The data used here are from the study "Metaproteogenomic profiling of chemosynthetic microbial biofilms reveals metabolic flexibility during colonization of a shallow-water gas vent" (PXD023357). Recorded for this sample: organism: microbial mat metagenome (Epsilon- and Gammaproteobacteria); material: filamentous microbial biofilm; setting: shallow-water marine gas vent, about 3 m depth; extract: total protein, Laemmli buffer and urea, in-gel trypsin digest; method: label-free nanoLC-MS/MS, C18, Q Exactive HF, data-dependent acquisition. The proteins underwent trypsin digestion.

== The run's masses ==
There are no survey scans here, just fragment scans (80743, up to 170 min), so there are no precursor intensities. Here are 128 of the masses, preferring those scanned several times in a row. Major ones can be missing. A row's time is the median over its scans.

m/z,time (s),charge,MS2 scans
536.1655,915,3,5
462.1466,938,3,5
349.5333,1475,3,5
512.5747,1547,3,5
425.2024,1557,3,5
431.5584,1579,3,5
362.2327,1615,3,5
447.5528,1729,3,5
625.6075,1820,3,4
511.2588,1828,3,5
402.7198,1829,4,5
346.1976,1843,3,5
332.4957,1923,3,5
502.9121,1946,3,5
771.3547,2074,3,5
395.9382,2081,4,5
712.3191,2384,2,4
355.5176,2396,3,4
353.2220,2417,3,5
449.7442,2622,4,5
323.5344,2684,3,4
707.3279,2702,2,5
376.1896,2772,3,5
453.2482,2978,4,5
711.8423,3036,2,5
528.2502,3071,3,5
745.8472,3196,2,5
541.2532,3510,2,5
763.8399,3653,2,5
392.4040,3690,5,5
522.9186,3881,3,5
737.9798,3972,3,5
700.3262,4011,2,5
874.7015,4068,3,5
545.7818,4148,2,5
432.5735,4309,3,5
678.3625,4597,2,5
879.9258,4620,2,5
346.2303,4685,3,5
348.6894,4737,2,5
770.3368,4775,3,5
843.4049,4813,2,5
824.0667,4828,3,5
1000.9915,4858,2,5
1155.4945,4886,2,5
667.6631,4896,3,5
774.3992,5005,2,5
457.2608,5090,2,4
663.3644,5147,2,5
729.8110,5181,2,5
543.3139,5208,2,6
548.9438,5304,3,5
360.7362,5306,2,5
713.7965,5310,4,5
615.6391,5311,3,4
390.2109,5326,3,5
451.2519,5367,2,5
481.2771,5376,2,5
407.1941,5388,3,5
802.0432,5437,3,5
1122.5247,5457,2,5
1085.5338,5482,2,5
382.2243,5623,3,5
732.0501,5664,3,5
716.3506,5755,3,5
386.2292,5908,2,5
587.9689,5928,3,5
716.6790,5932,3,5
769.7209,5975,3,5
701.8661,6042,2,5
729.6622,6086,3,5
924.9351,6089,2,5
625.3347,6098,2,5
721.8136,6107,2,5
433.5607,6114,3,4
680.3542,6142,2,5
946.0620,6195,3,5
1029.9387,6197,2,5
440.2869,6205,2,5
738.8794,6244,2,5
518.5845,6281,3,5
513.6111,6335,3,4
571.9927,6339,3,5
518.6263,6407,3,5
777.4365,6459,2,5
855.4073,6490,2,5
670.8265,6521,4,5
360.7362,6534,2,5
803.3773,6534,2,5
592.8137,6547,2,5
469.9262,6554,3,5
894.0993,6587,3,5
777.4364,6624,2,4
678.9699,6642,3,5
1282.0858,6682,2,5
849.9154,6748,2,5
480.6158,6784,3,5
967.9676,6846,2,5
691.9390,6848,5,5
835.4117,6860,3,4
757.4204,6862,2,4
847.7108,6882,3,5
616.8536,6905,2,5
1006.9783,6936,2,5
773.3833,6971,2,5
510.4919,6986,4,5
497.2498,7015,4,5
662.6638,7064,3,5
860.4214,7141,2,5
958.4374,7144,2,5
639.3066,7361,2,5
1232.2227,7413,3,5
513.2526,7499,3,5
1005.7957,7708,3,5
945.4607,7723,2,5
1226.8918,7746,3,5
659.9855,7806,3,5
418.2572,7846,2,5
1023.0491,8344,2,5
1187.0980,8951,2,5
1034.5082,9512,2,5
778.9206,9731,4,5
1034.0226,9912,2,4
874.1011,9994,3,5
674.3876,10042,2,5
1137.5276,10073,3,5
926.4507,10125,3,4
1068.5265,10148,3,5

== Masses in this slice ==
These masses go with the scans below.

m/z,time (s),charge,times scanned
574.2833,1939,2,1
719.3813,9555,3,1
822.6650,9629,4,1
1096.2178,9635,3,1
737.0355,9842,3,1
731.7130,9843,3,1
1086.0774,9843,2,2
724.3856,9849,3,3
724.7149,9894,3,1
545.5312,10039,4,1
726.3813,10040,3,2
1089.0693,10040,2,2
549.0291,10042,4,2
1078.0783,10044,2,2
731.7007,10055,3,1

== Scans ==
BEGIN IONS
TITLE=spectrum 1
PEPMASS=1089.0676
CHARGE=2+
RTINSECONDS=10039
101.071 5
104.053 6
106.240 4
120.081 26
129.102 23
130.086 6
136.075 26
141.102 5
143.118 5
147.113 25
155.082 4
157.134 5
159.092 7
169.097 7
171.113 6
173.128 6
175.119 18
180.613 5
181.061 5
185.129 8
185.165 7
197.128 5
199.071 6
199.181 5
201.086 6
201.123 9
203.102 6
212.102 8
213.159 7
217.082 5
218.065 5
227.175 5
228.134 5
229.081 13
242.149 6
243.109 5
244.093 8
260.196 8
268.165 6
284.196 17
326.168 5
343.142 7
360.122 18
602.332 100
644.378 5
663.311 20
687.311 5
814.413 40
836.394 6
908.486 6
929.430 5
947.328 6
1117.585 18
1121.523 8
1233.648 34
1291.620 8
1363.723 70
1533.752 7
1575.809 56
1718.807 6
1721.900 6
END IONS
Fragment annotation: y(1) at 147.113 | y(2) at 260.196 | y(5) at 602.332 | y(7) at 814.413 | y(10) at 1121.523 | y(12) at 1291.620 | y(14) at 1533.752 | b(2) at 171.113 | b(3) at 284.196 | b(6) at 644.378 | b(13) at 1363.723 | b(15) at 1575.809 | y(1)-H2O at 129.102 | y(1)-NH3 at 130.086 | a(2) at 143.118 | internal-LV-CO at 185.165 | internal-PN at 212.102 | internal-LV at 213.159 | internal-GIG at 228.134 | internal-PNM at 343.142 | immonium M at 104.053 | immonium F at 120.081
Best candidate: IGLVNFLEGIGIDPDPNMIK with a sodium ion in place of a proton (+21.982 Da) (unlocalised) - weak

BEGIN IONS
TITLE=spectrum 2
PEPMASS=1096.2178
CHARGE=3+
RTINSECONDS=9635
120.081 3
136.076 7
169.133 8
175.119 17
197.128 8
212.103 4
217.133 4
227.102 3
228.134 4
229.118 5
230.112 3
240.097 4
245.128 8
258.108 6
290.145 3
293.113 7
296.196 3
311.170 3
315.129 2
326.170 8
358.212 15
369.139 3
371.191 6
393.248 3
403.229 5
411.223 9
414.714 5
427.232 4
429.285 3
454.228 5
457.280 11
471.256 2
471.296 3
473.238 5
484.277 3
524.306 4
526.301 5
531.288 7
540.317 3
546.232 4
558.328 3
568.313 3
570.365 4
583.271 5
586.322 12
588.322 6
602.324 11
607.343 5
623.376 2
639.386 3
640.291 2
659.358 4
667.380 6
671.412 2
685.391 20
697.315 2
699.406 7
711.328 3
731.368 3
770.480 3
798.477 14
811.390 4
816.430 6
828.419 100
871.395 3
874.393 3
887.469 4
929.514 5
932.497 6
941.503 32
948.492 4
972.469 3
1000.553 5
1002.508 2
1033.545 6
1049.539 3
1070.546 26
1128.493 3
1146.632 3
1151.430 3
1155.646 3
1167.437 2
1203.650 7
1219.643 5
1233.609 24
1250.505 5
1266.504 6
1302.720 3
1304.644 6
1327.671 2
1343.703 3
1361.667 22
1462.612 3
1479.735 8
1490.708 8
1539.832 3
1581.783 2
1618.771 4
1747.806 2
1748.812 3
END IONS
Fragment annotation: y(1) at 175.119 | y(2) at 290.145 | y(3) at 403.229 | y(4) at 531.288 | y(5) at 602.324 | y(6) at 731.368 | y(7) at 828.419 | y(7)++ at 414.714 | y(8) at 941.503 | y(8)++ at 471.256 | y(9) at 1070.546 | y(10) at 1233.609 | y(11) at 1304.644 | y(12) at 1361.667 | y(13) at 1490.708 | y(14) at 1618.771 | y(15) at 1747.806 | y(17)++ at 972.469 | b(2) at 229.118 | b(5) at 586.322 | b(6) at 699.406 | b(7) at 798.477 | b(8) at 929.514 | b(9) at 1000.553 | b(12) at 1343.703 | b(14) at 1539.832 | y(7)-NH3 at 811.390 | b(5)-H2O at 568.313 | a(5) at 558.328 | a(6) at 671.412 | a(7) at 770.480 | internal-PV-CO at 169.133 | internal-PV at 197.128 | internal-NP at 212.103 | internal-PF-CO at 217.133 | internal-PE at 227.102 | internal-TQ at 230.112 | internal-EQ-H2O at 240.097 | internal-PF at 245.128 | internal-EQ at 258.108 | internal-YE at 293.113 | internal-NPV at 311.170 | internal-QEG at 315.129 | internal-DLP at 326.170 | internal-LPF at 358.212 | internal-LPEA at 411.223 | internal-PVEQ at 454.228 | internal-PFLV at 457.280 | internal-LPFL at 471.296 | internal-DLPF at 473.238 | internal-PVEQE at 583.271 | internal-PFLVM at 588.322 | internal-PVEQEG at 640.291 | internal-PFLVMA at 659.358 | immonium F at 120.081 | immonium Y at 136.076 | y(15) 13C at 1748.812
Best candidate: IDLPFLVMATQNPVEQEGAYELPEAQLDR - very strong

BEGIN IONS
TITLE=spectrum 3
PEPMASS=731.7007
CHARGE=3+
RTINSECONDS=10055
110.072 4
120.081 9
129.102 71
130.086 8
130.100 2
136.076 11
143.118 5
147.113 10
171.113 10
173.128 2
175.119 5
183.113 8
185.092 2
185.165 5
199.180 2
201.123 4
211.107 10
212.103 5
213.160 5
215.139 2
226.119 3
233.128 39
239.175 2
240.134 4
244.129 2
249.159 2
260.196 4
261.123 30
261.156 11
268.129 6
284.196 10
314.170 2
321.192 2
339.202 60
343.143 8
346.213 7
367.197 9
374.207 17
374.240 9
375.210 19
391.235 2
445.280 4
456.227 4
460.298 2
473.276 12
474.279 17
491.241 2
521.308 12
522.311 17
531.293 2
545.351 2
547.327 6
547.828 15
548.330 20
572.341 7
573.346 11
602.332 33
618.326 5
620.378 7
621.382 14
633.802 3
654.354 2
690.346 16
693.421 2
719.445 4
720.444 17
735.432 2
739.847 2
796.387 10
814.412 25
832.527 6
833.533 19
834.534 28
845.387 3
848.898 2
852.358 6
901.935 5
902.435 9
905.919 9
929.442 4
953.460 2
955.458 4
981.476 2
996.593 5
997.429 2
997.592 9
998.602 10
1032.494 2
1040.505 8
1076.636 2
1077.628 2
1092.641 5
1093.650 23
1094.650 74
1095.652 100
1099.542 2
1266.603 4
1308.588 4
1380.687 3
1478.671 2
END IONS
Fragment annotation: y(1) at 147.113 | y(2) at 260.196 | y(3) at 391.235 | y(5) at 602.332 | y(7) at 814.412 | y(8) at 929.442 | y(10) at 1099.542 | y(15)++ at 848.898 | y(16)++ at 905.919 | y(17)++ at 955.458 | y(19)++ at 1040.505 | b(2) at 171.113 | b(3) at 284.196 | b(9) at 981.476 | y(1)-H2O at 129.102 | y(1)-NH3 at 130.086 | y(3)-NH3 at 374.207 | a(2) at 143.118 | immonium F at 120.081
Best candidate: IGLVNFLEGIGIDPDPNMIK with a calcium ion in place of two protons (+37.947 Da); the site is not settled - strong

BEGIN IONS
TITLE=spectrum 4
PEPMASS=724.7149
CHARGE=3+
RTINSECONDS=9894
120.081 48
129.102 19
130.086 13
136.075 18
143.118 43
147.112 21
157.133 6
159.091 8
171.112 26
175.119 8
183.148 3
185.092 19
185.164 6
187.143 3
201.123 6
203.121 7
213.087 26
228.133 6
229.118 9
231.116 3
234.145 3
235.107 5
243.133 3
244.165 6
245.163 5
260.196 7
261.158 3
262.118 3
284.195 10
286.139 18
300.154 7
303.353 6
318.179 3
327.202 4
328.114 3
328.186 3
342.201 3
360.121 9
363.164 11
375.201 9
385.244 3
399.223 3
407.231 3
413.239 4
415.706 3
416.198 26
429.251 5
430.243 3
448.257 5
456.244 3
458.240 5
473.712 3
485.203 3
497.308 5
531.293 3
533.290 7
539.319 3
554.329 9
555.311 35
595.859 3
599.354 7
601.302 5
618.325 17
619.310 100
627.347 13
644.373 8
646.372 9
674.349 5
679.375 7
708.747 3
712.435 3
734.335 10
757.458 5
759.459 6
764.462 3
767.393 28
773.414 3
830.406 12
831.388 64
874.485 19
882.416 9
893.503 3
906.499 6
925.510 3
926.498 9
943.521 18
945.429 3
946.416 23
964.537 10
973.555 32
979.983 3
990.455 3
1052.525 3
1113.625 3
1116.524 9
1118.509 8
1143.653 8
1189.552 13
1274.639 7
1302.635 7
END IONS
Relative to scan 3, this peptide measures about 20.96 Da lighter. Recurring here: that scan's b(2), b(3), y(1) and y(2).
Fragment annotation: y(1) at 147.112 | y(2) at 260.196 | y(3) at 407.231 | y(5) at 619.310 | y(6) at 734.335 | y(7) at 831.388 | y(7)++ at 416.198 | y(8) at 946.416 | y(8)++ at 473.712 | y(10) at 1116.524 | b(2) at 171.112 | b(3) at 284.195 | b(5) at 497.308 | b(6) at 644.373 | b(7) at 757.458 | b(9) at 943.521 | b(11) at 1113.625 | y(1)-H2O at 129.102 | y(1)-NH3 at 130.086 | y(5)-CH4SO at 555.311 | y(7)-CH4SO at 767.393 | y(8)-CH4SO at 882.416 | y(10)-CH4SO at 1052.525 | b(6)-NH3 at 627.347 | b(9)-H2O at 925.510 | b(9)-NH3 at 926.498 | a(2) at 143.118 | internal-DP-CO at 185.092 | internal-ID-CO at 201.123 | internal-DP at 213.087 | internal-GIG at 228.133 | internal-ID at 229.118 | internal-LE at 243.133 | internal-FL at 261.158 | internal-NF at 262.118 | internal-GID at 286.139 | internal-LEG at 300.154 | internal-LVN at 327.202 | internal-DPD at 328.114 | internal-PN[Deamidated]M[Oxidation] at 360.121 | internal-NFL at 375.201 | internal-IGID at 399.223 | internal-LEGI at 413.239 | immonium F at 120.081
Best candidate: IGLVNFLEGIGIDPDPN[Deamidated]M[Oxidation]IK - strong

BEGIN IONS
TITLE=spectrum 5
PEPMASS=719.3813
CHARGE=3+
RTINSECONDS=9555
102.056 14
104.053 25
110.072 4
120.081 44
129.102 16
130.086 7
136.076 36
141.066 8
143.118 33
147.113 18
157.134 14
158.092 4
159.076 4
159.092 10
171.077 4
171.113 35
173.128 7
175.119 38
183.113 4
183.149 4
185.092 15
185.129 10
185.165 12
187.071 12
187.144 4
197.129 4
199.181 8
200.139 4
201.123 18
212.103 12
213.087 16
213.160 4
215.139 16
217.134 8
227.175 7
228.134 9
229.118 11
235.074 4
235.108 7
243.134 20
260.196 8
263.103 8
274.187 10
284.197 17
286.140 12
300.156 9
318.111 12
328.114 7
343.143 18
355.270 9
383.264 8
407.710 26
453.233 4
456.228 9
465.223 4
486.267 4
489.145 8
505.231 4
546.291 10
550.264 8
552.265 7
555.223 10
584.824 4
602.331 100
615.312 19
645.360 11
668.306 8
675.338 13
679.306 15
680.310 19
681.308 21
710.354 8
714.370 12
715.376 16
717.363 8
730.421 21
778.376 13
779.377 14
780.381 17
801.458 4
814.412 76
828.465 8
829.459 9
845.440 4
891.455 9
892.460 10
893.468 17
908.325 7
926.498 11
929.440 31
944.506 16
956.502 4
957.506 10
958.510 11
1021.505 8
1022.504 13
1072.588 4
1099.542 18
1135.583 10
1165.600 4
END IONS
Against scan 4, the neutral mass is about 16.00 Da lighter. The peaks in common include that scan's b(2), b(3), y(1) and y(2).
Fragment annotation: y(1) at 147.113 | y(2) at 260.196 | y(5) at 602.331 | y(6) at 717.363 | y(7) at 814.412 | y(7)++ at 407.710 | y(8) at 929.440 | y(8)++ at 465.223 | y(10) at 1099.542 | b(2) at 171.113 | b(3) at 284.197 | b(4) at 383.264 | b(6) at 645.360 | b(9) at 944.506 | y(1)-H2O at 129.102 | y(1)-NH3 at 130.086 | b(9)-H2O at 926.498 | a(2) at 143.118 | a(4) at 355.270 | internal-GIG at 228.134 | internal-GID at 286.140 | internal-LEG at 300.156 | internal-DPD at 328.114 | internal-PNM at 343.143 | internal-PNMI at 456.228 | internal-N[Deamidated]FLE at 505.231 | internal-PDPNM at 555.223 | internal-PDPNMI at 668.306 | immonium E at 102.056 | immonium M at 104.053 | immonium F at 120.081
Best candidate: IGLVN[Deamidated]FLEGIGIDPDPNMIK - very strong

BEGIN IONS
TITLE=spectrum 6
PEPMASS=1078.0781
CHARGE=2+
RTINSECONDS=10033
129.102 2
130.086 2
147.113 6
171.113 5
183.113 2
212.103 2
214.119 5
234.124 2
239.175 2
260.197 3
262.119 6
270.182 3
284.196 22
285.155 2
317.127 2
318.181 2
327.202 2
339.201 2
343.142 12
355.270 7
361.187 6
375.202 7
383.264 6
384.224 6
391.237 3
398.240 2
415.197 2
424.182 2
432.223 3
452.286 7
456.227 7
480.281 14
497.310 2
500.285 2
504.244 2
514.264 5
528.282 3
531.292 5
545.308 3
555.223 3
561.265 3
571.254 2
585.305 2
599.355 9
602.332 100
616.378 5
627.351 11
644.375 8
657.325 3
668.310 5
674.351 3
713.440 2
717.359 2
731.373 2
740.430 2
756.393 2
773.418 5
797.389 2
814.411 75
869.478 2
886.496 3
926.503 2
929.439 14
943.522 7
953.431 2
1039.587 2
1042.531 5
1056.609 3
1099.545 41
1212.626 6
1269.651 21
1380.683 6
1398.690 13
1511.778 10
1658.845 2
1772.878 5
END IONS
Compared with scan 5, this peptide measures about 0.98 Da lighter. Shared peaks include scan 5's b(4), y(1), y(2), y(5), y(6), y(7), y(8) and y(10). Moved by the same mass: scan 5's b(6) to 644.375, b(9) to 943.522.
Fragment annotation: y(1) at 147.113 | y(2) at 260.197 | y(3) at 391.237 | y(5) at 602.332 | y(6) at 717.359 | y(7) at 814.411 | y(8) at 929.439 | y(9) at 1042.531 | y(10) at 1099.545 | y(11) at 1212.626 | y(12) at 1269.651 | y(13) at 1398.690 | y(14) at 1511.778 | y(14)++ at 756.393 | y(15) at 1658.845 | y(16) at 1772.878 | b(2) at 171.113 | b(3) at 284.196 | b(4) at 383.264 | b(5) at 497.310 | b(6) at 644.375 | b(8) at 886.496 | b(9) at 943.522 | b(10) at 1056.609 | y(1)-H2O at 129.102 | y(1)-NH3 at 130.086 | y(5)-NH3 at 585.305 | y(7)-NH3 at 797.389 | y(13)-H2O at 1380.683 | b(5)-NH3 at 480.281 | b(6)-NH3 at 627.351 | b(7)-NH3 at 740.430 | b(8)-NH3 at 869.478 | b(9)-NH3 at 926.503 | b(10)-NH3 at 1039.587 | a(4) at 355.270 | a(6) at 616.378 | internal-PN at 212.103 | internal-VN at 214.119 | internal-NF-CO at 234.124 | internal-NF at 262.119 | internal-GLV at 270.182 | internal-LVN at 327.202 | internal-PNM at 343.142 | internal-VNF at 361.187 | internal-NFL at 375.202 | internal-GLVN at 384.224 | internal-PDPN at 424.182 | internal-PNMI at 456.227 | internal-NFLE at 504.244 | internal-PDPNM at 555.223 | internal-PDPNMI at 668.310
Best candidate: IGLVNFLEGIGIDPDPNMIK - very strong

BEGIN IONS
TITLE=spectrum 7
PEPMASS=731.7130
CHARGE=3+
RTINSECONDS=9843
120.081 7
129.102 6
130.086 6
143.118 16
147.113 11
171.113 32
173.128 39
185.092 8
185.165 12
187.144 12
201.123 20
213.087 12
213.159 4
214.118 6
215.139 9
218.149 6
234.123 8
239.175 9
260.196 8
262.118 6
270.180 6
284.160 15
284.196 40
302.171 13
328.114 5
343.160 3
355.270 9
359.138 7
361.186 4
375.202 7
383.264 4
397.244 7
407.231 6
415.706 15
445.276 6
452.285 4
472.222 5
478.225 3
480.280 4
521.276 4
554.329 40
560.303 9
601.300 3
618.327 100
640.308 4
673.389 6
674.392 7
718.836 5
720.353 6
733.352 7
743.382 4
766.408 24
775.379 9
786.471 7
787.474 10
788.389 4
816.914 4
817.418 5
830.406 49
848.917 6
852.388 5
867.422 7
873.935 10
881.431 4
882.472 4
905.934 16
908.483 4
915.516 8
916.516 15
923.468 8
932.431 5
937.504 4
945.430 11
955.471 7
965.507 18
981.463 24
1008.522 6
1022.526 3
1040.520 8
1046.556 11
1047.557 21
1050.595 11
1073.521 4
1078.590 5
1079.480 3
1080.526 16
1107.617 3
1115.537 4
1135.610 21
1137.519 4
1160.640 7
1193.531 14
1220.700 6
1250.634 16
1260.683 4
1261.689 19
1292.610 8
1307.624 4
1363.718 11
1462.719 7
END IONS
Against scan 4, this peptide measures about 20.99 Da heavier. Recurring here: that scan's b(2), b(3), y(1), y(2) and y(3).
Fragment annotation: y(1) at 147.113 | y(2) at 260.196 | y(3) at 407.231 | y(4) at 521.276 | y(5) at 618.327 | y(6) at 733.352 | y(7) at 830.406 | y(7)++ at 415.706 | y(8) at 945.430 | y(10) at 1115.537 | y(13)++ at 718.836 | y(14)++ at 775.379 | y(15)++ at 848.917 | y(16)++ at 905.934 | y(17)++ at 955.471 | y(19)++ at 1040.520 | b(2) at 171.113 | b(3) at 284.196 | b(4) at 383.264 | b(8) at 908.483 | b(9) at 965.507 | b(10) at 1078.590 | b(11) at 1135.610 | b(13) at 1363.718 | y(1)-H2O at 129.102 | y(1)-NH3 at 130.086 | y(5)-CH4SO at 554.329 | y(5)-NH3 at 601.300 | y(7)-CH4SO at 766.408 | y(8)-CH4SO at 881.431 | y(14)-CH4SO++ at 743.382 | y(15)-CH4SO++ at 816.914 | y(16)-CH4SO++ at 873.935 | y(17)-CH4SO++ at 923.468 | y(19)-CH4SO++ at 1008.522 | b(5)-NH3 at 480.280 | a(2) at 143.118 | a(4) at 355.270 | a(9) at 937.504 | a(10) at 1050.595 | a(11) at 1107.617 | internal-DP-CO at 185.092 | internal-LV-CO at 185.165 | internal-DP at 213.087 | internal-LV at 213.159 | internal-VN at 214.118 | internal-NF-CO at 234.123 | internal-NF at 262.118 | internal-GLV at 270.180 | internal-DPD at 328.114 | internal-PNM[Oxidation] at 359.138 | internal-VNF at 361.186 | internal-NFL at 375.202 | internal-PNM[Oxidation]I at 472.222 | immonium F at 120.081 | y(15)-CH4SO++ 13C at 817.418
Best candidate: IGLVNFLEGIGIDPDPNM[Oxidation]IK + a sodium ion in place of a proton (+21.982 Da) (site open) - strong

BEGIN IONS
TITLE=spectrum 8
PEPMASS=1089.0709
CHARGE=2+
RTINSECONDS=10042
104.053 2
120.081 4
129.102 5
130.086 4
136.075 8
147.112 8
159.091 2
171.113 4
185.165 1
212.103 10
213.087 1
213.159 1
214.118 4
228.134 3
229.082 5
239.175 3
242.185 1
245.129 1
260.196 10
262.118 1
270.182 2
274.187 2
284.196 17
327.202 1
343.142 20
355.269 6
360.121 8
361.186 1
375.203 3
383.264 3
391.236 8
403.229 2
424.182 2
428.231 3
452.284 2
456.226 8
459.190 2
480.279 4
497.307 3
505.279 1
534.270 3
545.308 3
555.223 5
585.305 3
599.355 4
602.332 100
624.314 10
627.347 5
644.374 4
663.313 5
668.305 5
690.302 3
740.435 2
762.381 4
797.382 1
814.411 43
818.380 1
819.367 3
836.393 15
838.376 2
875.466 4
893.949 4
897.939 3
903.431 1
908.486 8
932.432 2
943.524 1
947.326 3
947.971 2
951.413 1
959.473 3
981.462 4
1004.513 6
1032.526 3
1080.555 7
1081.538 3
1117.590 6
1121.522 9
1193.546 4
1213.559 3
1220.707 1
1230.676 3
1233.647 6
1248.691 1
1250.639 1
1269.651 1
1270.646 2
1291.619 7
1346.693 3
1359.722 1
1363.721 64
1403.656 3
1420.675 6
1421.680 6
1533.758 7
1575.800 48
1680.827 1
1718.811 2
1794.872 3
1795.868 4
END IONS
Relative to scan 7, this peptide measures about 15.99 Da lighter. Shared peaks include that scan's b(2), b(3), b(4), b(13), y(1) and y(2). Shifted by that mass, divided by the ion's charge: scan 7's y(3) to 391.236, y(4) to 505.279, y(5) to 602.332, y(7) to 814.411, y(16)++ to 897.939.
Fragment annotation: y(1) at 147.112 | y(2) at 260.196 | y(3) at 391.236 | y(4) at 505.279 | y(5) at 602.332 | y(7) at 814.411 | y(8) at 951.413 | y(10) at 1121.522 | y(12) at 1291.619 | y(13) at 1420.675 | y(14) at 1533.758 | y(15) at 1680.827 | y(16) at 1794.872 | y(16)++ at 897.939 | y(19)++ at 1032.526 | b(2) at 171.113 | b(3) at 284.196 | b(4) at 383.264 | b(5) at 497.307 | b(6) at 644.374 | b(9) at 943.524 | b(13) at 1363.721 | b(15) at 1575.800 | y(1)-H2O at 129.102 | y(1)-NH3 at 130.086 | y(2)-H2O at 242.185 | y(5)-NH3 at 585.305 | y(7)-NH3 at 797.382 | y(13)-NH3 at 1403.656 | b(5)-NH3 at 480.279 | b(6)-NH3 at 627.347 | b(7)-NH3 at 740.435 | b(13)-NH3 at 1346.693 | a(4) at 355.269 | precursor-NH3++ at 1080.555 | internal-LV-CO at 185.165 | internal-PN at 212.103 | internal-PD at 213.087 | internal-LV at 213.159 | internal-VN at 214.118 | internal-GIG at 228.134 | internal-MI at 245.129 | internal-NF at 262.118 | internal-GLV at 270.182 | internal-LVN at 327.202 | internal-PNM at 343.142 | internal-VNF at 361.186 | internal-NFL at 375.203 | internal-PDPN at 424.182 | internal-PNMI at 456.226 | internal-PDPNM at 555.223 | internal-PDPNMI at 668.305 | immonium M at 104.053 | immonium F at 120.081 | y(13) 13C at 1421.680 | y(16) 13C at 1795.868
Best candidate: IGLVNFLEGIGIDPDPNMIK plus a sodium ion in place of a proton (+21.982 Da), site not determined - strong

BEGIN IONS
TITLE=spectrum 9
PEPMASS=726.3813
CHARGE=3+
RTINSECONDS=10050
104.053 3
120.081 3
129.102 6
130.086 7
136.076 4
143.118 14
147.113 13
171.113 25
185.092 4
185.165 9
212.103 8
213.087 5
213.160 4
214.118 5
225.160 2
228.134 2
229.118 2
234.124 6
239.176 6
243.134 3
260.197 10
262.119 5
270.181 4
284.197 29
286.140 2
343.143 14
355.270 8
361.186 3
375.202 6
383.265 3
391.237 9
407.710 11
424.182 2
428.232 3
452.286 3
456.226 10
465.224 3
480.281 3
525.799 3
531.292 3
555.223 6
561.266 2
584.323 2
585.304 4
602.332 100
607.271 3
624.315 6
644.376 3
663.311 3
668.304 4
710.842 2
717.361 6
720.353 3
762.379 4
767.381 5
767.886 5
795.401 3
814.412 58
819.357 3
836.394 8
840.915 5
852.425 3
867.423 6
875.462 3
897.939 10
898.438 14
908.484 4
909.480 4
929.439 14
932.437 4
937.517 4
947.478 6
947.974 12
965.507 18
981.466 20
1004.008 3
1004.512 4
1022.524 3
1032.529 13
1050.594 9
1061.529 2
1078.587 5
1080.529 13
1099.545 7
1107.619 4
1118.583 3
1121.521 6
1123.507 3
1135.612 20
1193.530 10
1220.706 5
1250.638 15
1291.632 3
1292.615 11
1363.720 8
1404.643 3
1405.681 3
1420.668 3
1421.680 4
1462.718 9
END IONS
Same neutral mass as scan 8, in a different charge state and at about the same time. A modification may sit on another residue here, which would move the fragments between the two sites. Shared peaks include scan 8's y(1), y(2), y(3), y(5), y(7), y(13), y(16)++ and y(19)++.
Fragment annotation: y(1) at 147.113 | y(2) at 260.197 | y(3) at 391.237 | y(5) at 602.332 | y(6) at 717.361 | y(7) at 814.412 | y(7)++ at 407.710 | y(8) at 929.439 | y(8)++ at 465.224 | y(10) at 1099.545 | y(13) at 1420.668 | y(13)++ at 710.842 | y(14)++ at 767.381 | y(15)++ at 840.915 | y(16)++ at 897.939 | y(17)++ at 947.478 | y(18)++ at 1004.008 | y(19)++ at 1032.529 | b(2) at 171.113 | b(3) at 284.197 | b(4) at 383.265 | b(6) at 644.376 | b(8) at 908.484 | b(9) at 965.507 | b(10) at 1078.587 | b(11) at 1135.612 | b(13) at 1363.720 | y(1)-H2O at 129.102 | y(1)-NH3 at 130.086 | y(5)-NH3 at 585.304 | b(5)-NH3 at 480.281 | b(11)-NH3 at 1118.583 | a(2) at 143.118 | a(4) at 355.270 | a(9) at 937.517 | a(10) at 1050.594 | a(11) at 1107.619 | internal-DP-CO at 185.092 | internal-LV-CO at 185.165 | internal-PN at 212.103 | internal-DP at 213.087 | internal-LV at 213.160 | internal-VN at 214.118 | internal-GIG at 228.134 | internal-ID at 229.118 | internal-NF-CO at 234.124 | internal-NF at 262.119 | internal-GLV at 270.181 | internal-GID at 286.140 | internal-PNM at 343.143 | internal-VNF at 361.186 | internal-NFL at 375.202 | internal-PDPN at 424.182 | internal-PNMI at 456.226 | internal-PDPNM at 555.223 | internal-PDPNMI at 668.304 | immonium M at 104.053 | immonium F at 120.081 | y(14)++ 13C at 767.886 | y(16)++ 13C at 898.438 | b(8) 13C at 909.480 | y(17)++ 13C at 947.974 | y(18)++ 13C at 1004.512 | y(13) 13C at 1421.680
Best candidate: IGLVNFLEGIGIDPDPNMIK and a sodium ion in place of a proton (+21.982 Da), position not fixed by the fragments - strong

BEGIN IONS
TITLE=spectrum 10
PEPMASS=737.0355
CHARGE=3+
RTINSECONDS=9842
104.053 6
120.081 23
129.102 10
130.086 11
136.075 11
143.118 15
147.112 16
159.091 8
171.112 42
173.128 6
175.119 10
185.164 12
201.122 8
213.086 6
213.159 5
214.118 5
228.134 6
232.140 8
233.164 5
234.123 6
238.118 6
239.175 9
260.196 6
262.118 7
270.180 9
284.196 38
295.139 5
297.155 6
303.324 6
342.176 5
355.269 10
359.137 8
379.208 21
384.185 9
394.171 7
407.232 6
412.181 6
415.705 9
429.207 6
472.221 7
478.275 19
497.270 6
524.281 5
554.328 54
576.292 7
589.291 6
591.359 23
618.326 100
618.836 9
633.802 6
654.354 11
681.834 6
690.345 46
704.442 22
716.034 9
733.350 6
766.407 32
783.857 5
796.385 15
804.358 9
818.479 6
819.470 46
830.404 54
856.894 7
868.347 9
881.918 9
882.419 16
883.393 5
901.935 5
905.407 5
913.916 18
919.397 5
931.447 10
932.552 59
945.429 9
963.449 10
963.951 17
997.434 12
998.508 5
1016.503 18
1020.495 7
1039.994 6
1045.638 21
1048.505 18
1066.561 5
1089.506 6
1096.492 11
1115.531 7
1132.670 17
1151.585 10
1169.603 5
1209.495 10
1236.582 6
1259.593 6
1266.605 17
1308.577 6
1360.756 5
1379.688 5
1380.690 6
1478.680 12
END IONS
Relative to scan 3, this peptide measures about 16.00 Da heavier. Shared peaks include that scan's b(2), b(3), y(1) and y(2). Moved by the same mass: that scan's y(3) to 407.232, y(5) to 618.326, y(7) to 830.404, y(8) to 945.429, y(10) to 1115.531.
Fragment annotation: y(1) at 147.112 | y(2) at 260.196 | y(3) at 407.232 | y(5) at 618.326 | y(6) at 733.350 | y(7) at 830.404 | y(7)++ at 415.705 | y(8) at 945.429 | y(10) at 1115.531 | y(15)++ at 856.894 | y(16)++ at 913.916 | y(17)++ at 963.449 | y(19)++ at 1048.505 | b(2) at 171.112 | b(3) at 284.196 | b(13) at 1379.688 | y(1)-H2O at 129.102 | y(1)-NH3 at 130.086 | y(5)-CH4SO at 554.328 | y(7)-CH4SO at 766.407 | y(16)-CH4SO++ at 881.918 | y(16)-NH3++ at 905.407 | y(17)-CH4SO++ at 931.447 | y(19)-CH4SO++ at 1016.503 | y(19)-NH3++ at 1039.994 | a(2) at 143.118 | internal-GIG at 228.134 | internal-GLV at 270.180 | internal-PNM[Oxidation] at 359.137 | internal-PNM[Oxidation]I at 472.221 | immonium M at 104.053 | immonium F at 120.081 | y(16)-CH4SO++ 13C at 882.419 | y(17)++ 13C at 963.951 | b(13) 13C at 1380.690
Best candidate: IGLVNFLEGIGIDPDPNM[Oxidation]IK, carrying a calcium ion in place of two protons (+37.947 Da) at an undetermined site - strong

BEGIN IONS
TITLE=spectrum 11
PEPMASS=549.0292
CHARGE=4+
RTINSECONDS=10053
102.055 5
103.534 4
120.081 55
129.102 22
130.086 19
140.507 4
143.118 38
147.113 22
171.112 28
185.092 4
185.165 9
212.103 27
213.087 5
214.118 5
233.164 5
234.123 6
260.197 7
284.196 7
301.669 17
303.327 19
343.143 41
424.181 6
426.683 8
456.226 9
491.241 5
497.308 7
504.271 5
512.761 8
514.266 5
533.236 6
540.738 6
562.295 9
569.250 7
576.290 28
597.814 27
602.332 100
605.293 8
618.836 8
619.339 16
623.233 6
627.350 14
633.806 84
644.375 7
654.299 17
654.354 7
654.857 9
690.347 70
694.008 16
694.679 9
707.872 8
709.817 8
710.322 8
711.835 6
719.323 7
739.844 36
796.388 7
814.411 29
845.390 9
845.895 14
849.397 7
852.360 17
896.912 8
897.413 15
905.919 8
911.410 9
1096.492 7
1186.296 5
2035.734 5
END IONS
Same neutral mass as scan 3, in a different charge state and at about the same time. A modification may sit on another residue here, which would move the fragments between the two sites. Recurring here: scan 3's b(2), b(3), y(1), y(2), y(5), y(7) and y(16)++.
Fragment annotation: y(1) at 147.113 | y(2) at 260.197 | y(5) at 602.332 | y(5)++ at 301.669 | y(7) at 814.411 | y(9)++ at 540.738 | y(10)++ at 569.250 | y(12)++ at 654.299 | y(16)++ at 905.919 | b(2) at 171.112 | b(3) at 284.196 | b(5) at 497.308 | b(6) at 644.375 | y(1)-H2O at 129.102 | y(1)-NH3 at 130.086 | y(13)-H2O++ at 709.817 | y(16)-H2O++ at 896.912 | y(16)-NH3++ at 897.413 | b(6)-NH3 at 627.350 | a(2) at 143.118 | internal-PD-CO at 185.092 | internal-PN at 212.103 | internal-PD at 213.087 | internal-VN at 214.118 | internal-PNM at 343.143 | internal-PDPN at 424.181 | internal-PNMI at 456.226 | immonium E at 102.055 | immonium F at 120.081 | y(13)-H2O++ 13C at 710.322
Best candidate: IGLVNFLEGIGIDPDPNMIK, carrying a calcium ion in place of two protons (+37.947 Da) at an undetermined site - strong

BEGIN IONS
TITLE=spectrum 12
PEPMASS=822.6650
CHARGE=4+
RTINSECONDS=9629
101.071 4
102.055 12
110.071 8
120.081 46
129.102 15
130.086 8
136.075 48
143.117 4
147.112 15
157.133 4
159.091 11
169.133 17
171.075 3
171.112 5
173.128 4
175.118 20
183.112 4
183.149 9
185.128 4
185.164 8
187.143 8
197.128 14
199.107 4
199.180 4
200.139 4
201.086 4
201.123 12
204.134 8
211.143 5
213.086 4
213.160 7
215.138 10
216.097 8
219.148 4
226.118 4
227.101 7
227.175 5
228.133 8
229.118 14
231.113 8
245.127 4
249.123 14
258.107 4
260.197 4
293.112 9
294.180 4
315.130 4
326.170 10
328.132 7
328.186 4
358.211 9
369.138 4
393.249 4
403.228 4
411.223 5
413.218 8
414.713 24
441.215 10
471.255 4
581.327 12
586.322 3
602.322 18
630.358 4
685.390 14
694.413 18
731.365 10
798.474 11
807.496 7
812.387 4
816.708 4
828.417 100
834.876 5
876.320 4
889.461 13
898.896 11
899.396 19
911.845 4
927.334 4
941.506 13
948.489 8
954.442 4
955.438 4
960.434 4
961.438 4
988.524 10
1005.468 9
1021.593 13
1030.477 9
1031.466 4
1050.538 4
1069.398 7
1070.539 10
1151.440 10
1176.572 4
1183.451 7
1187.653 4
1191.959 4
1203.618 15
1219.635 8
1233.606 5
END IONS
Fragment annotation: y(1) at 175.118 | y(3) at 403.228 | y(5) at 602.322 | y(6) at 731.365 | y(7) at 828.417 | y(7)++ at 414.713 | y(8) at 941.506 | y(8)++ at 471.255 | y(9) at 1070.539 | y(10) at 1233.606 | b(2) at 229.118 | b(5) at 586.322 | b(7) at 798.474 | a(2) at 201.123 | internal-EGA at 258.107 | internal-QEG at 315.130 | internal-DLP at 326.170 | internal-LPF at 358.211 | internal-LPEA at 411.223 | immonium Q at 101.071 | immonium E at 102.055 | immonium F at 120.081 | immonium Y at 136.075
Best candidate: IDLPFLVMATQNPVEQEGAYELPEAQLDR selected as M+1 - strong

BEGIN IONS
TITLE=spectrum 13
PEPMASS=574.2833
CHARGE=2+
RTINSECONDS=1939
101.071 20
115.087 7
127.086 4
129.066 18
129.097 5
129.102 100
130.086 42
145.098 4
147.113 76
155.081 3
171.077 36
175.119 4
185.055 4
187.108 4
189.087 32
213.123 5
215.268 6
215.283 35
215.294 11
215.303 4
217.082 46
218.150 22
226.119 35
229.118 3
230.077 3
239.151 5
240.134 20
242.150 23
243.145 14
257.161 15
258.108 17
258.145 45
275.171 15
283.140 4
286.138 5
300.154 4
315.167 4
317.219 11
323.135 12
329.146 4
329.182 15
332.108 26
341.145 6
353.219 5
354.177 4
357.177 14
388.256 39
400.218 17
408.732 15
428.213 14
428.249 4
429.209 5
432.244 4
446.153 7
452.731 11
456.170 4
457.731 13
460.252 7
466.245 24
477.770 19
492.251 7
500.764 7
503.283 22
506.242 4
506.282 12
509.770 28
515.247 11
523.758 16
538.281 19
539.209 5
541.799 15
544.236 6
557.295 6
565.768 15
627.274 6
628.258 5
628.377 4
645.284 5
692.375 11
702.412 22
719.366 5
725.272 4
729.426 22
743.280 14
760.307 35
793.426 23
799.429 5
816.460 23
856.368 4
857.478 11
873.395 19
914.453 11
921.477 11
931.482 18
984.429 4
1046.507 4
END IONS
Fragment annotation: y(1) at 147.113 | y(2) at 275.171 | y(3) at 388.256 | y(4) at 503.283 | y(6) at 702.412 | y(7) at 816.460 | y(7)++ at 408.732 | y(8) at 931.482 | y(8)++ at 466.245 | y(9) at 1046.507 | y(9)++ at 523.758 | b(2) at 217.082 | b(3) at 332.108 | b(4) at 446.153 | b(6) at 645.284 | b(7) at 760.307 | b(8) at 873.395 | y(1)-H2O at 129.102 | y(1)-NH3 at 130.086 | y(2)-H2O at 257.161 | y(2)-NH3 at 258.145 | y(5)-NH3 at 557.295 | y(7)-NH3 at 799.429 | y(7)-NH3++ at 400.218 | y(8)-NH3 at 914.453 | y(8)-NH3++ at 457.731 | y(9)-NH3++ at 515.247 | b(6)-H2O at 627.274 | b(6)-NH3 at 628.258 | b(7)-NH3 at 743.280 | b(8)-NH3 at 856.368 | b(9)-NH3 at 984.429 | a(2) at 189.087 | precursor-NH3++ at 565.768 | internal-DL at 229.118 | internal-DN at 230.077 | internal-LQ at 242.150 | internal-NK at 243.145 | internal-ADL at 300.154 | internal-KAD at 315.167 | internal-DLQ at 357.177 | internal-ADLQ at 428.213 | internal-KADL at 428.249 | internal-DNKA at 429.209 | immonium Q at 101.071
Best candidate: TDDNKADLQK - very strong

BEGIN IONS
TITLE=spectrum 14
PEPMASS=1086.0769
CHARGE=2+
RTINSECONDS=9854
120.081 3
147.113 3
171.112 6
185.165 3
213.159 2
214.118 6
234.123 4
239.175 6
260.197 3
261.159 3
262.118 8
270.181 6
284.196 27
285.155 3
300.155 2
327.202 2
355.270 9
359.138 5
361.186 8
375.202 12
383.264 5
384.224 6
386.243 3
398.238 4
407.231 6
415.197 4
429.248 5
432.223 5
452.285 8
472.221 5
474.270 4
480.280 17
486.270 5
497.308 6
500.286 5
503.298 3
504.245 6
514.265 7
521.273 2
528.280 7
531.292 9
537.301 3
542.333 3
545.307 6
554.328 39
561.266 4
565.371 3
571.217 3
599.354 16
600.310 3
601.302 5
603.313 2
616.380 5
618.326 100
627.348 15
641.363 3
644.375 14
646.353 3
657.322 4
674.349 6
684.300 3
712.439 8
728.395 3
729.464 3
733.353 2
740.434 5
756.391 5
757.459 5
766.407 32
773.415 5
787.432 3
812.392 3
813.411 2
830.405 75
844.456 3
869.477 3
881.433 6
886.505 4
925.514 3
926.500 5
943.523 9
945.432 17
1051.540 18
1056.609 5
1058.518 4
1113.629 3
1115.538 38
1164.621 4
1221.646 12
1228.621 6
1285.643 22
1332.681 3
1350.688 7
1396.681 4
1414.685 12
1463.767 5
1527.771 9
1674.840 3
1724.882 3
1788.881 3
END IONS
Compared with scan 4, this peptide measures about 0.98 Da lighter. The peaks in common include scan 4's b(5), b(6), b(7), b(9), b(11), y(1), y(2) and y(3). Shifted by that mass: that scan's y(5) to 618.326, y(6) to 733.353, y(7) to 830.405, y(8) to 945.432, y(10) to 1115.538.
Fragment annotation: y(1) at 147.113 | y(2) at 260.197 | y(3) at 407.231 | y(4) at 521.273 | y(5) at 618.326 | y(6) at 733.353 | y(7) at 830.405 | y(8) at 945.432 | y(9) at 1058.518 | y(10) at 1115.538 | y(11) at 1228.621 | y(12) at 1285.643 | y(13) at 1414.685 | y(14) at 1527.771 | y(15) at 1674.840 | y(16) at 1788.881 | b(2) at 171.112 | b(3) at 284.196 | b(4) at 383.264 | b(5) at 497.308 | b(6) at 644.375 | b(7) at 757.459 | b(8) at 886.505 | b(9) at 943.523 | b(10) at 1056.609 | b(11) at 1113.629 | y(4)-NH3 at 504.245 | y(5)-CH4SO at 554.328 | y(5)-NH3 at 601.302 | y(7)-CH4SO at 766.407 | y(7)-H2O at 812.392 | y(8)-CH4SO at 881.433 | y(10)-CH4SO at 1051.540 | y(11)-CH4SO at 1164.621 | y(12)-CH4SO at 1221.646 | y(13)-CH4SO at 1350.688 | y(13)-H2O at 1396.681 | y(14)-CH4SO at 1463.767 | y(16)-CH4SO at 1724.882 | b(5)-NH3 at 480.280 | b(6)-NH3 at 627.348 | b(7)-NH3 at 740.434 | b(8)-NH3 at 869.477 | b(9)-H2O at 925.514 | b(9)-NH3 at 926.500 | a(4) at 355.270 | a(6) at 616.380 | a(7) at 729.464 | internal-LV-CO at 185.165 | internal-LV at 213.159 | internal-VN at 214.118 | internal-NF-CO at 234.123 | internal-FL at 261.159 | internal-NF at 262.118 | internal-GLV at 270.181 | internal-LEG at 300.155 | internal-LVN at 327.202 | internal-PNM[Oxidation] at 359.138 | internal-VNF at 361.186 | internal-NFL at 375.202 | internal-GLVN at 384.224 | internal-PNM[Oxidation]I at 472.221 | internal-LVNF at 474.270 | internal-PDPNM[Oxidation] at 571.217 | internal-PDPNM[Oxidation]I at 684.300 | immonium F at 120.081
Best candidate: IGLVNFLEGIGIDPDPNM[Oxidation]IK - very strong

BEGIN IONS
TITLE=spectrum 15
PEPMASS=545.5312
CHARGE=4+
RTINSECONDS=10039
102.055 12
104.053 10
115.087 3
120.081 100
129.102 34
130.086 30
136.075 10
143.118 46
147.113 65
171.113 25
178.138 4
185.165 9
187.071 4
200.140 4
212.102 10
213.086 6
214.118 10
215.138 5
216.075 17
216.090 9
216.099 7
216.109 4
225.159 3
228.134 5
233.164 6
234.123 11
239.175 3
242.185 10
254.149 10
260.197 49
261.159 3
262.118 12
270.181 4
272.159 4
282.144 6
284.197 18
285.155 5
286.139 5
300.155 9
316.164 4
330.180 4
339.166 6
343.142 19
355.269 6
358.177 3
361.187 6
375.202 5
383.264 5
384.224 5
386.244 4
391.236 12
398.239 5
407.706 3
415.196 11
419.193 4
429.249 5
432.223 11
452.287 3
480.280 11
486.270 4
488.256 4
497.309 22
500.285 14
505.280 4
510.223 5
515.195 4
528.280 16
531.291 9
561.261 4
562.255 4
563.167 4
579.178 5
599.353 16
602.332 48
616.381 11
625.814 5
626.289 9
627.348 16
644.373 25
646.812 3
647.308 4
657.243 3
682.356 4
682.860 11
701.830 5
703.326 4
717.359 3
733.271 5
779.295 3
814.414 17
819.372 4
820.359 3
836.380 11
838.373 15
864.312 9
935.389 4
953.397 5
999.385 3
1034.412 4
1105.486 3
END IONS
Against scan 6, the neutral mass is about 23.95 Da heavier. The peaks in common include scan 6's b(5), b(6), y(1), y(2), y(3), y(5), y(6) and y(7). Moved by the same mass: scan 6's y(8) to 953.397.
Fragment annotation: y(1) at 147.113 | y(2) at 260.197 | y(3) at 391.236 | y(4) at 505.280 | y(5) at 602.332 | y(6) at 717.359 | y(7) at 814.414 | y(7)++ at 407.706 | y(8) at 953.397 | y(10)++ at 562.255 | y(12)++ at 647.308 | b(2) at 171.113 | b(3) at 284.197 | b(4) at 383.264 | b(5) at 497.309 | b(6) at 644.373 | y(1)-H2O at 129.102 | y(1)-NH3 at 130.086 | y(2)-H2O at 242.185 | y(4)-NH3 at 488.256 | y(8)-H2O at 935.389 | y(10)-H2O at 1105.486 | b(5)-NH3 at 480.280 | b(6)-NH3 at 627.348 | a(2) at 143.118 | a(4) at 355.269 | a(6) at 616.381 | internal-EG at 187.071 | internal-PN at 212.102 | internal-PD at 213.086 | internal-VN at 214.118 | internal-GIG at 228.134 | internal-FL-CO at 233.164 | internal-NF-CO at 234.123 | internal-FL at 261.159 | internal-NF at 262.118 | internal-GLV at 270.181 | internal-LEG-H2O at 282.144 | internal-LEG at 300.155 | internal-PNM at 343.142 | internal-VNF at 361.187 | internal-NFL at 375.202 | internal-GLVN at 384.224 | immonium E at 102.055 | immonium M at 104.053 | immonium F at 120.081
Best candidate: IGLVNFLEGIGIDPDPNMIK with an aluminium ion in place of three protons (+23.958 Da); the site is not settled - strong

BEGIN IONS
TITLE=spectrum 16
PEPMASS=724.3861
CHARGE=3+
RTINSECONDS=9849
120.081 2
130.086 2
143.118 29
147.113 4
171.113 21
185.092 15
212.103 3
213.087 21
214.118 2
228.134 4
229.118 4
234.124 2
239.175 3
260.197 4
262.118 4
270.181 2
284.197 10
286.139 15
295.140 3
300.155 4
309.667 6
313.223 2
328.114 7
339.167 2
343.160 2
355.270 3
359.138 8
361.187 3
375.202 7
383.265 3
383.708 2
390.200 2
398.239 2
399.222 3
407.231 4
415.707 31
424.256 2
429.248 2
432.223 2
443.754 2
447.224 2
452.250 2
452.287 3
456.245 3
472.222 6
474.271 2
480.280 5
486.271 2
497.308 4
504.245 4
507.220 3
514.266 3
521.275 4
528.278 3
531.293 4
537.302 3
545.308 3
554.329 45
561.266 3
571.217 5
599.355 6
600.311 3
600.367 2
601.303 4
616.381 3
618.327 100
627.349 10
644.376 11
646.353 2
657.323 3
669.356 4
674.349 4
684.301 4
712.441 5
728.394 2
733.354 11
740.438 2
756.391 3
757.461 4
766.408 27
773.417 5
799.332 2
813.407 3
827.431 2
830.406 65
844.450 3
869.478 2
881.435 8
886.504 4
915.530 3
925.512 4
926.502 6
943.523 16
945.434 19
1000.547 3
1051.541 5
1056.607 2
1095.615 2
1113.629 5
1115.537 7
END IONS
Same neutral mass as scan 14, in a different charge state and at about the same time. Shared peaks include that scan's y(2), y(3), y(4), y(5), y(6), y(7), y(8) and y(10).
Fragment annotation: y(1) at 147.113 | y(2) at 260.197 | y(3) at 407.231 | y(4) at 521.275 | y(5) at 618.327 | y(5)++ at 309.667 | y(6) at 733.354 | y(7) at 830.406 | y(7)++ at 415.707 | y(8) at 945.434 | y(10) at 1115.537 | b(2) at 171.113 | b(3) at 284.197 | b(4) at 383.265 | b(5) at 497.308 | b(6) at 644.376 | b(7) at 757.461 | b(8) at 886.504 | b(9) at 943.523 | b(10) at 1056.607 | b(11) at 1113.629 | y(1)-NH3 at 130.086 | y(4)-NH3 at 504.245 | y(5)-CH4SO at 554.329 | y(5)-NH3 at 601.303 | y(6)-CH4SO at 669.356 | y(7)-CH4SO at 766.408 | y(7)-CH4SO++ at 383.708 | y(8)-CH4SO at 881.435 | y(10)-CH4SO at 1051.541 | b(5)-NH3 at 480.280 | b(6)-NH3 at 627.349 | b(7)-NH3 at 740.438 | b(8)-NH3 at 869.478 | b(9)-H2O at 925.512 | b(9)-NH3 at 926.502 | b(11)-H2O at 1095.615 | a(2) at 143.118 | a(4) at 355.270 | a(6) at 616.381 | a(9) at 915.530 | internal-DP-CO at 185.092 | internal-PN at 212.103 | internal-DP at 213.087 | internal-VN at 214.118 | internal-GIG at 228.134 | internal-ID at 229.118 | internal-NF-CO at 234.124 | internal-NF at 262.118 | internal-GLV at 270.181 | internal-GID at 286.139 | internal-LEG at 300.155 | internal-DPD at 328.114 | internal-PNM[Oxidation] at 359.138 | internal-VNF at 361.187 | internal-NFL at 375.202 | internal-FLE at 390.200 | internal-IGID at 399.222 | internal-FLEG at 447.224 | internal-PNM[Oxidation]I at 472.222 | internal-LVNF at 474.271 | internal-PDPNM[Oxidation] at 571.217 | internal-PDPNM[Oxidation]I at 684.301 | immonium F at 120.081
Best candidate: IGLVNFLEGIGIDPDPNM[Oxidation]IK - very strong

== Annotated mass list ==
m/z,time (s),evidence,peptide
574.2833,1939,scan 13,TDDNKADLQK
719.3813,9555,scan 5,IGLVN[Deamidated]FLEGIGIDPDPNMIK
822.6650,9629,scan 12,IDLPFLVMATQNPVEQEGAYELPEAQLDR selected as M+1
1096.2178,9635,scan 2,IDLPFLVMATQNPVEQEGAYELPEAQLDR
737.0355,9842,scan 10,"IGLVNFLEGIGIDPDPNM[Oxidation]IK and a calcium ion in place of two protons (+37.947 Da), position not fixed by the fragments"
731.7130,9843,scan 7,"IGLVNFLEGIGIDPDPNM[Oxidation]IK and a sodium ion in place of a proton (+21.982 Da), position not fixed by the fragments"
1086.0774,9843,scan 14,IGLVNFLEGIGIDPDPNM[Oxidation]IK
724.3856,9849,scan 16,IGLVNFLEGIGIDPDPNM[Oxidation]IK
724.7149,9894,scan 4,IGLVNFLEGIGIDPDPN[Deamidated]M[Oxidation]IK
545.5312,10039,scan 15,IGLVNFLEGIGIDPDPNMIK with an aluminium ion in place of three protons (+23.958 Da); the site is not settled
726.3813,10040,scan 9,"IGLVNFLEGIGIDPDPNMIK, carrying a sodium ion in place of a proton (+21.982 Da) at an undetermined site"
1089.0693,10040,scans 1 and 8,IGLVNFLEGIGIDPDPNMIK + a sodium ion in place of a proton (+21.982 Da) (site open)
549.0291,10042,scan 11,IGLVNFLEGIGIDPDPNMIK with a calcium ion in place of two protons (+37.947 Da); the site is not settled
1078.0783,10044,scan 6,IGLVNFLEGIGIDPDPNMIK
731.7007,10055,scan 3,IGLVNFLEGIGIDPDPNMIK with a calcium ion in place of two protons (+37.947 Da) (unlocalised)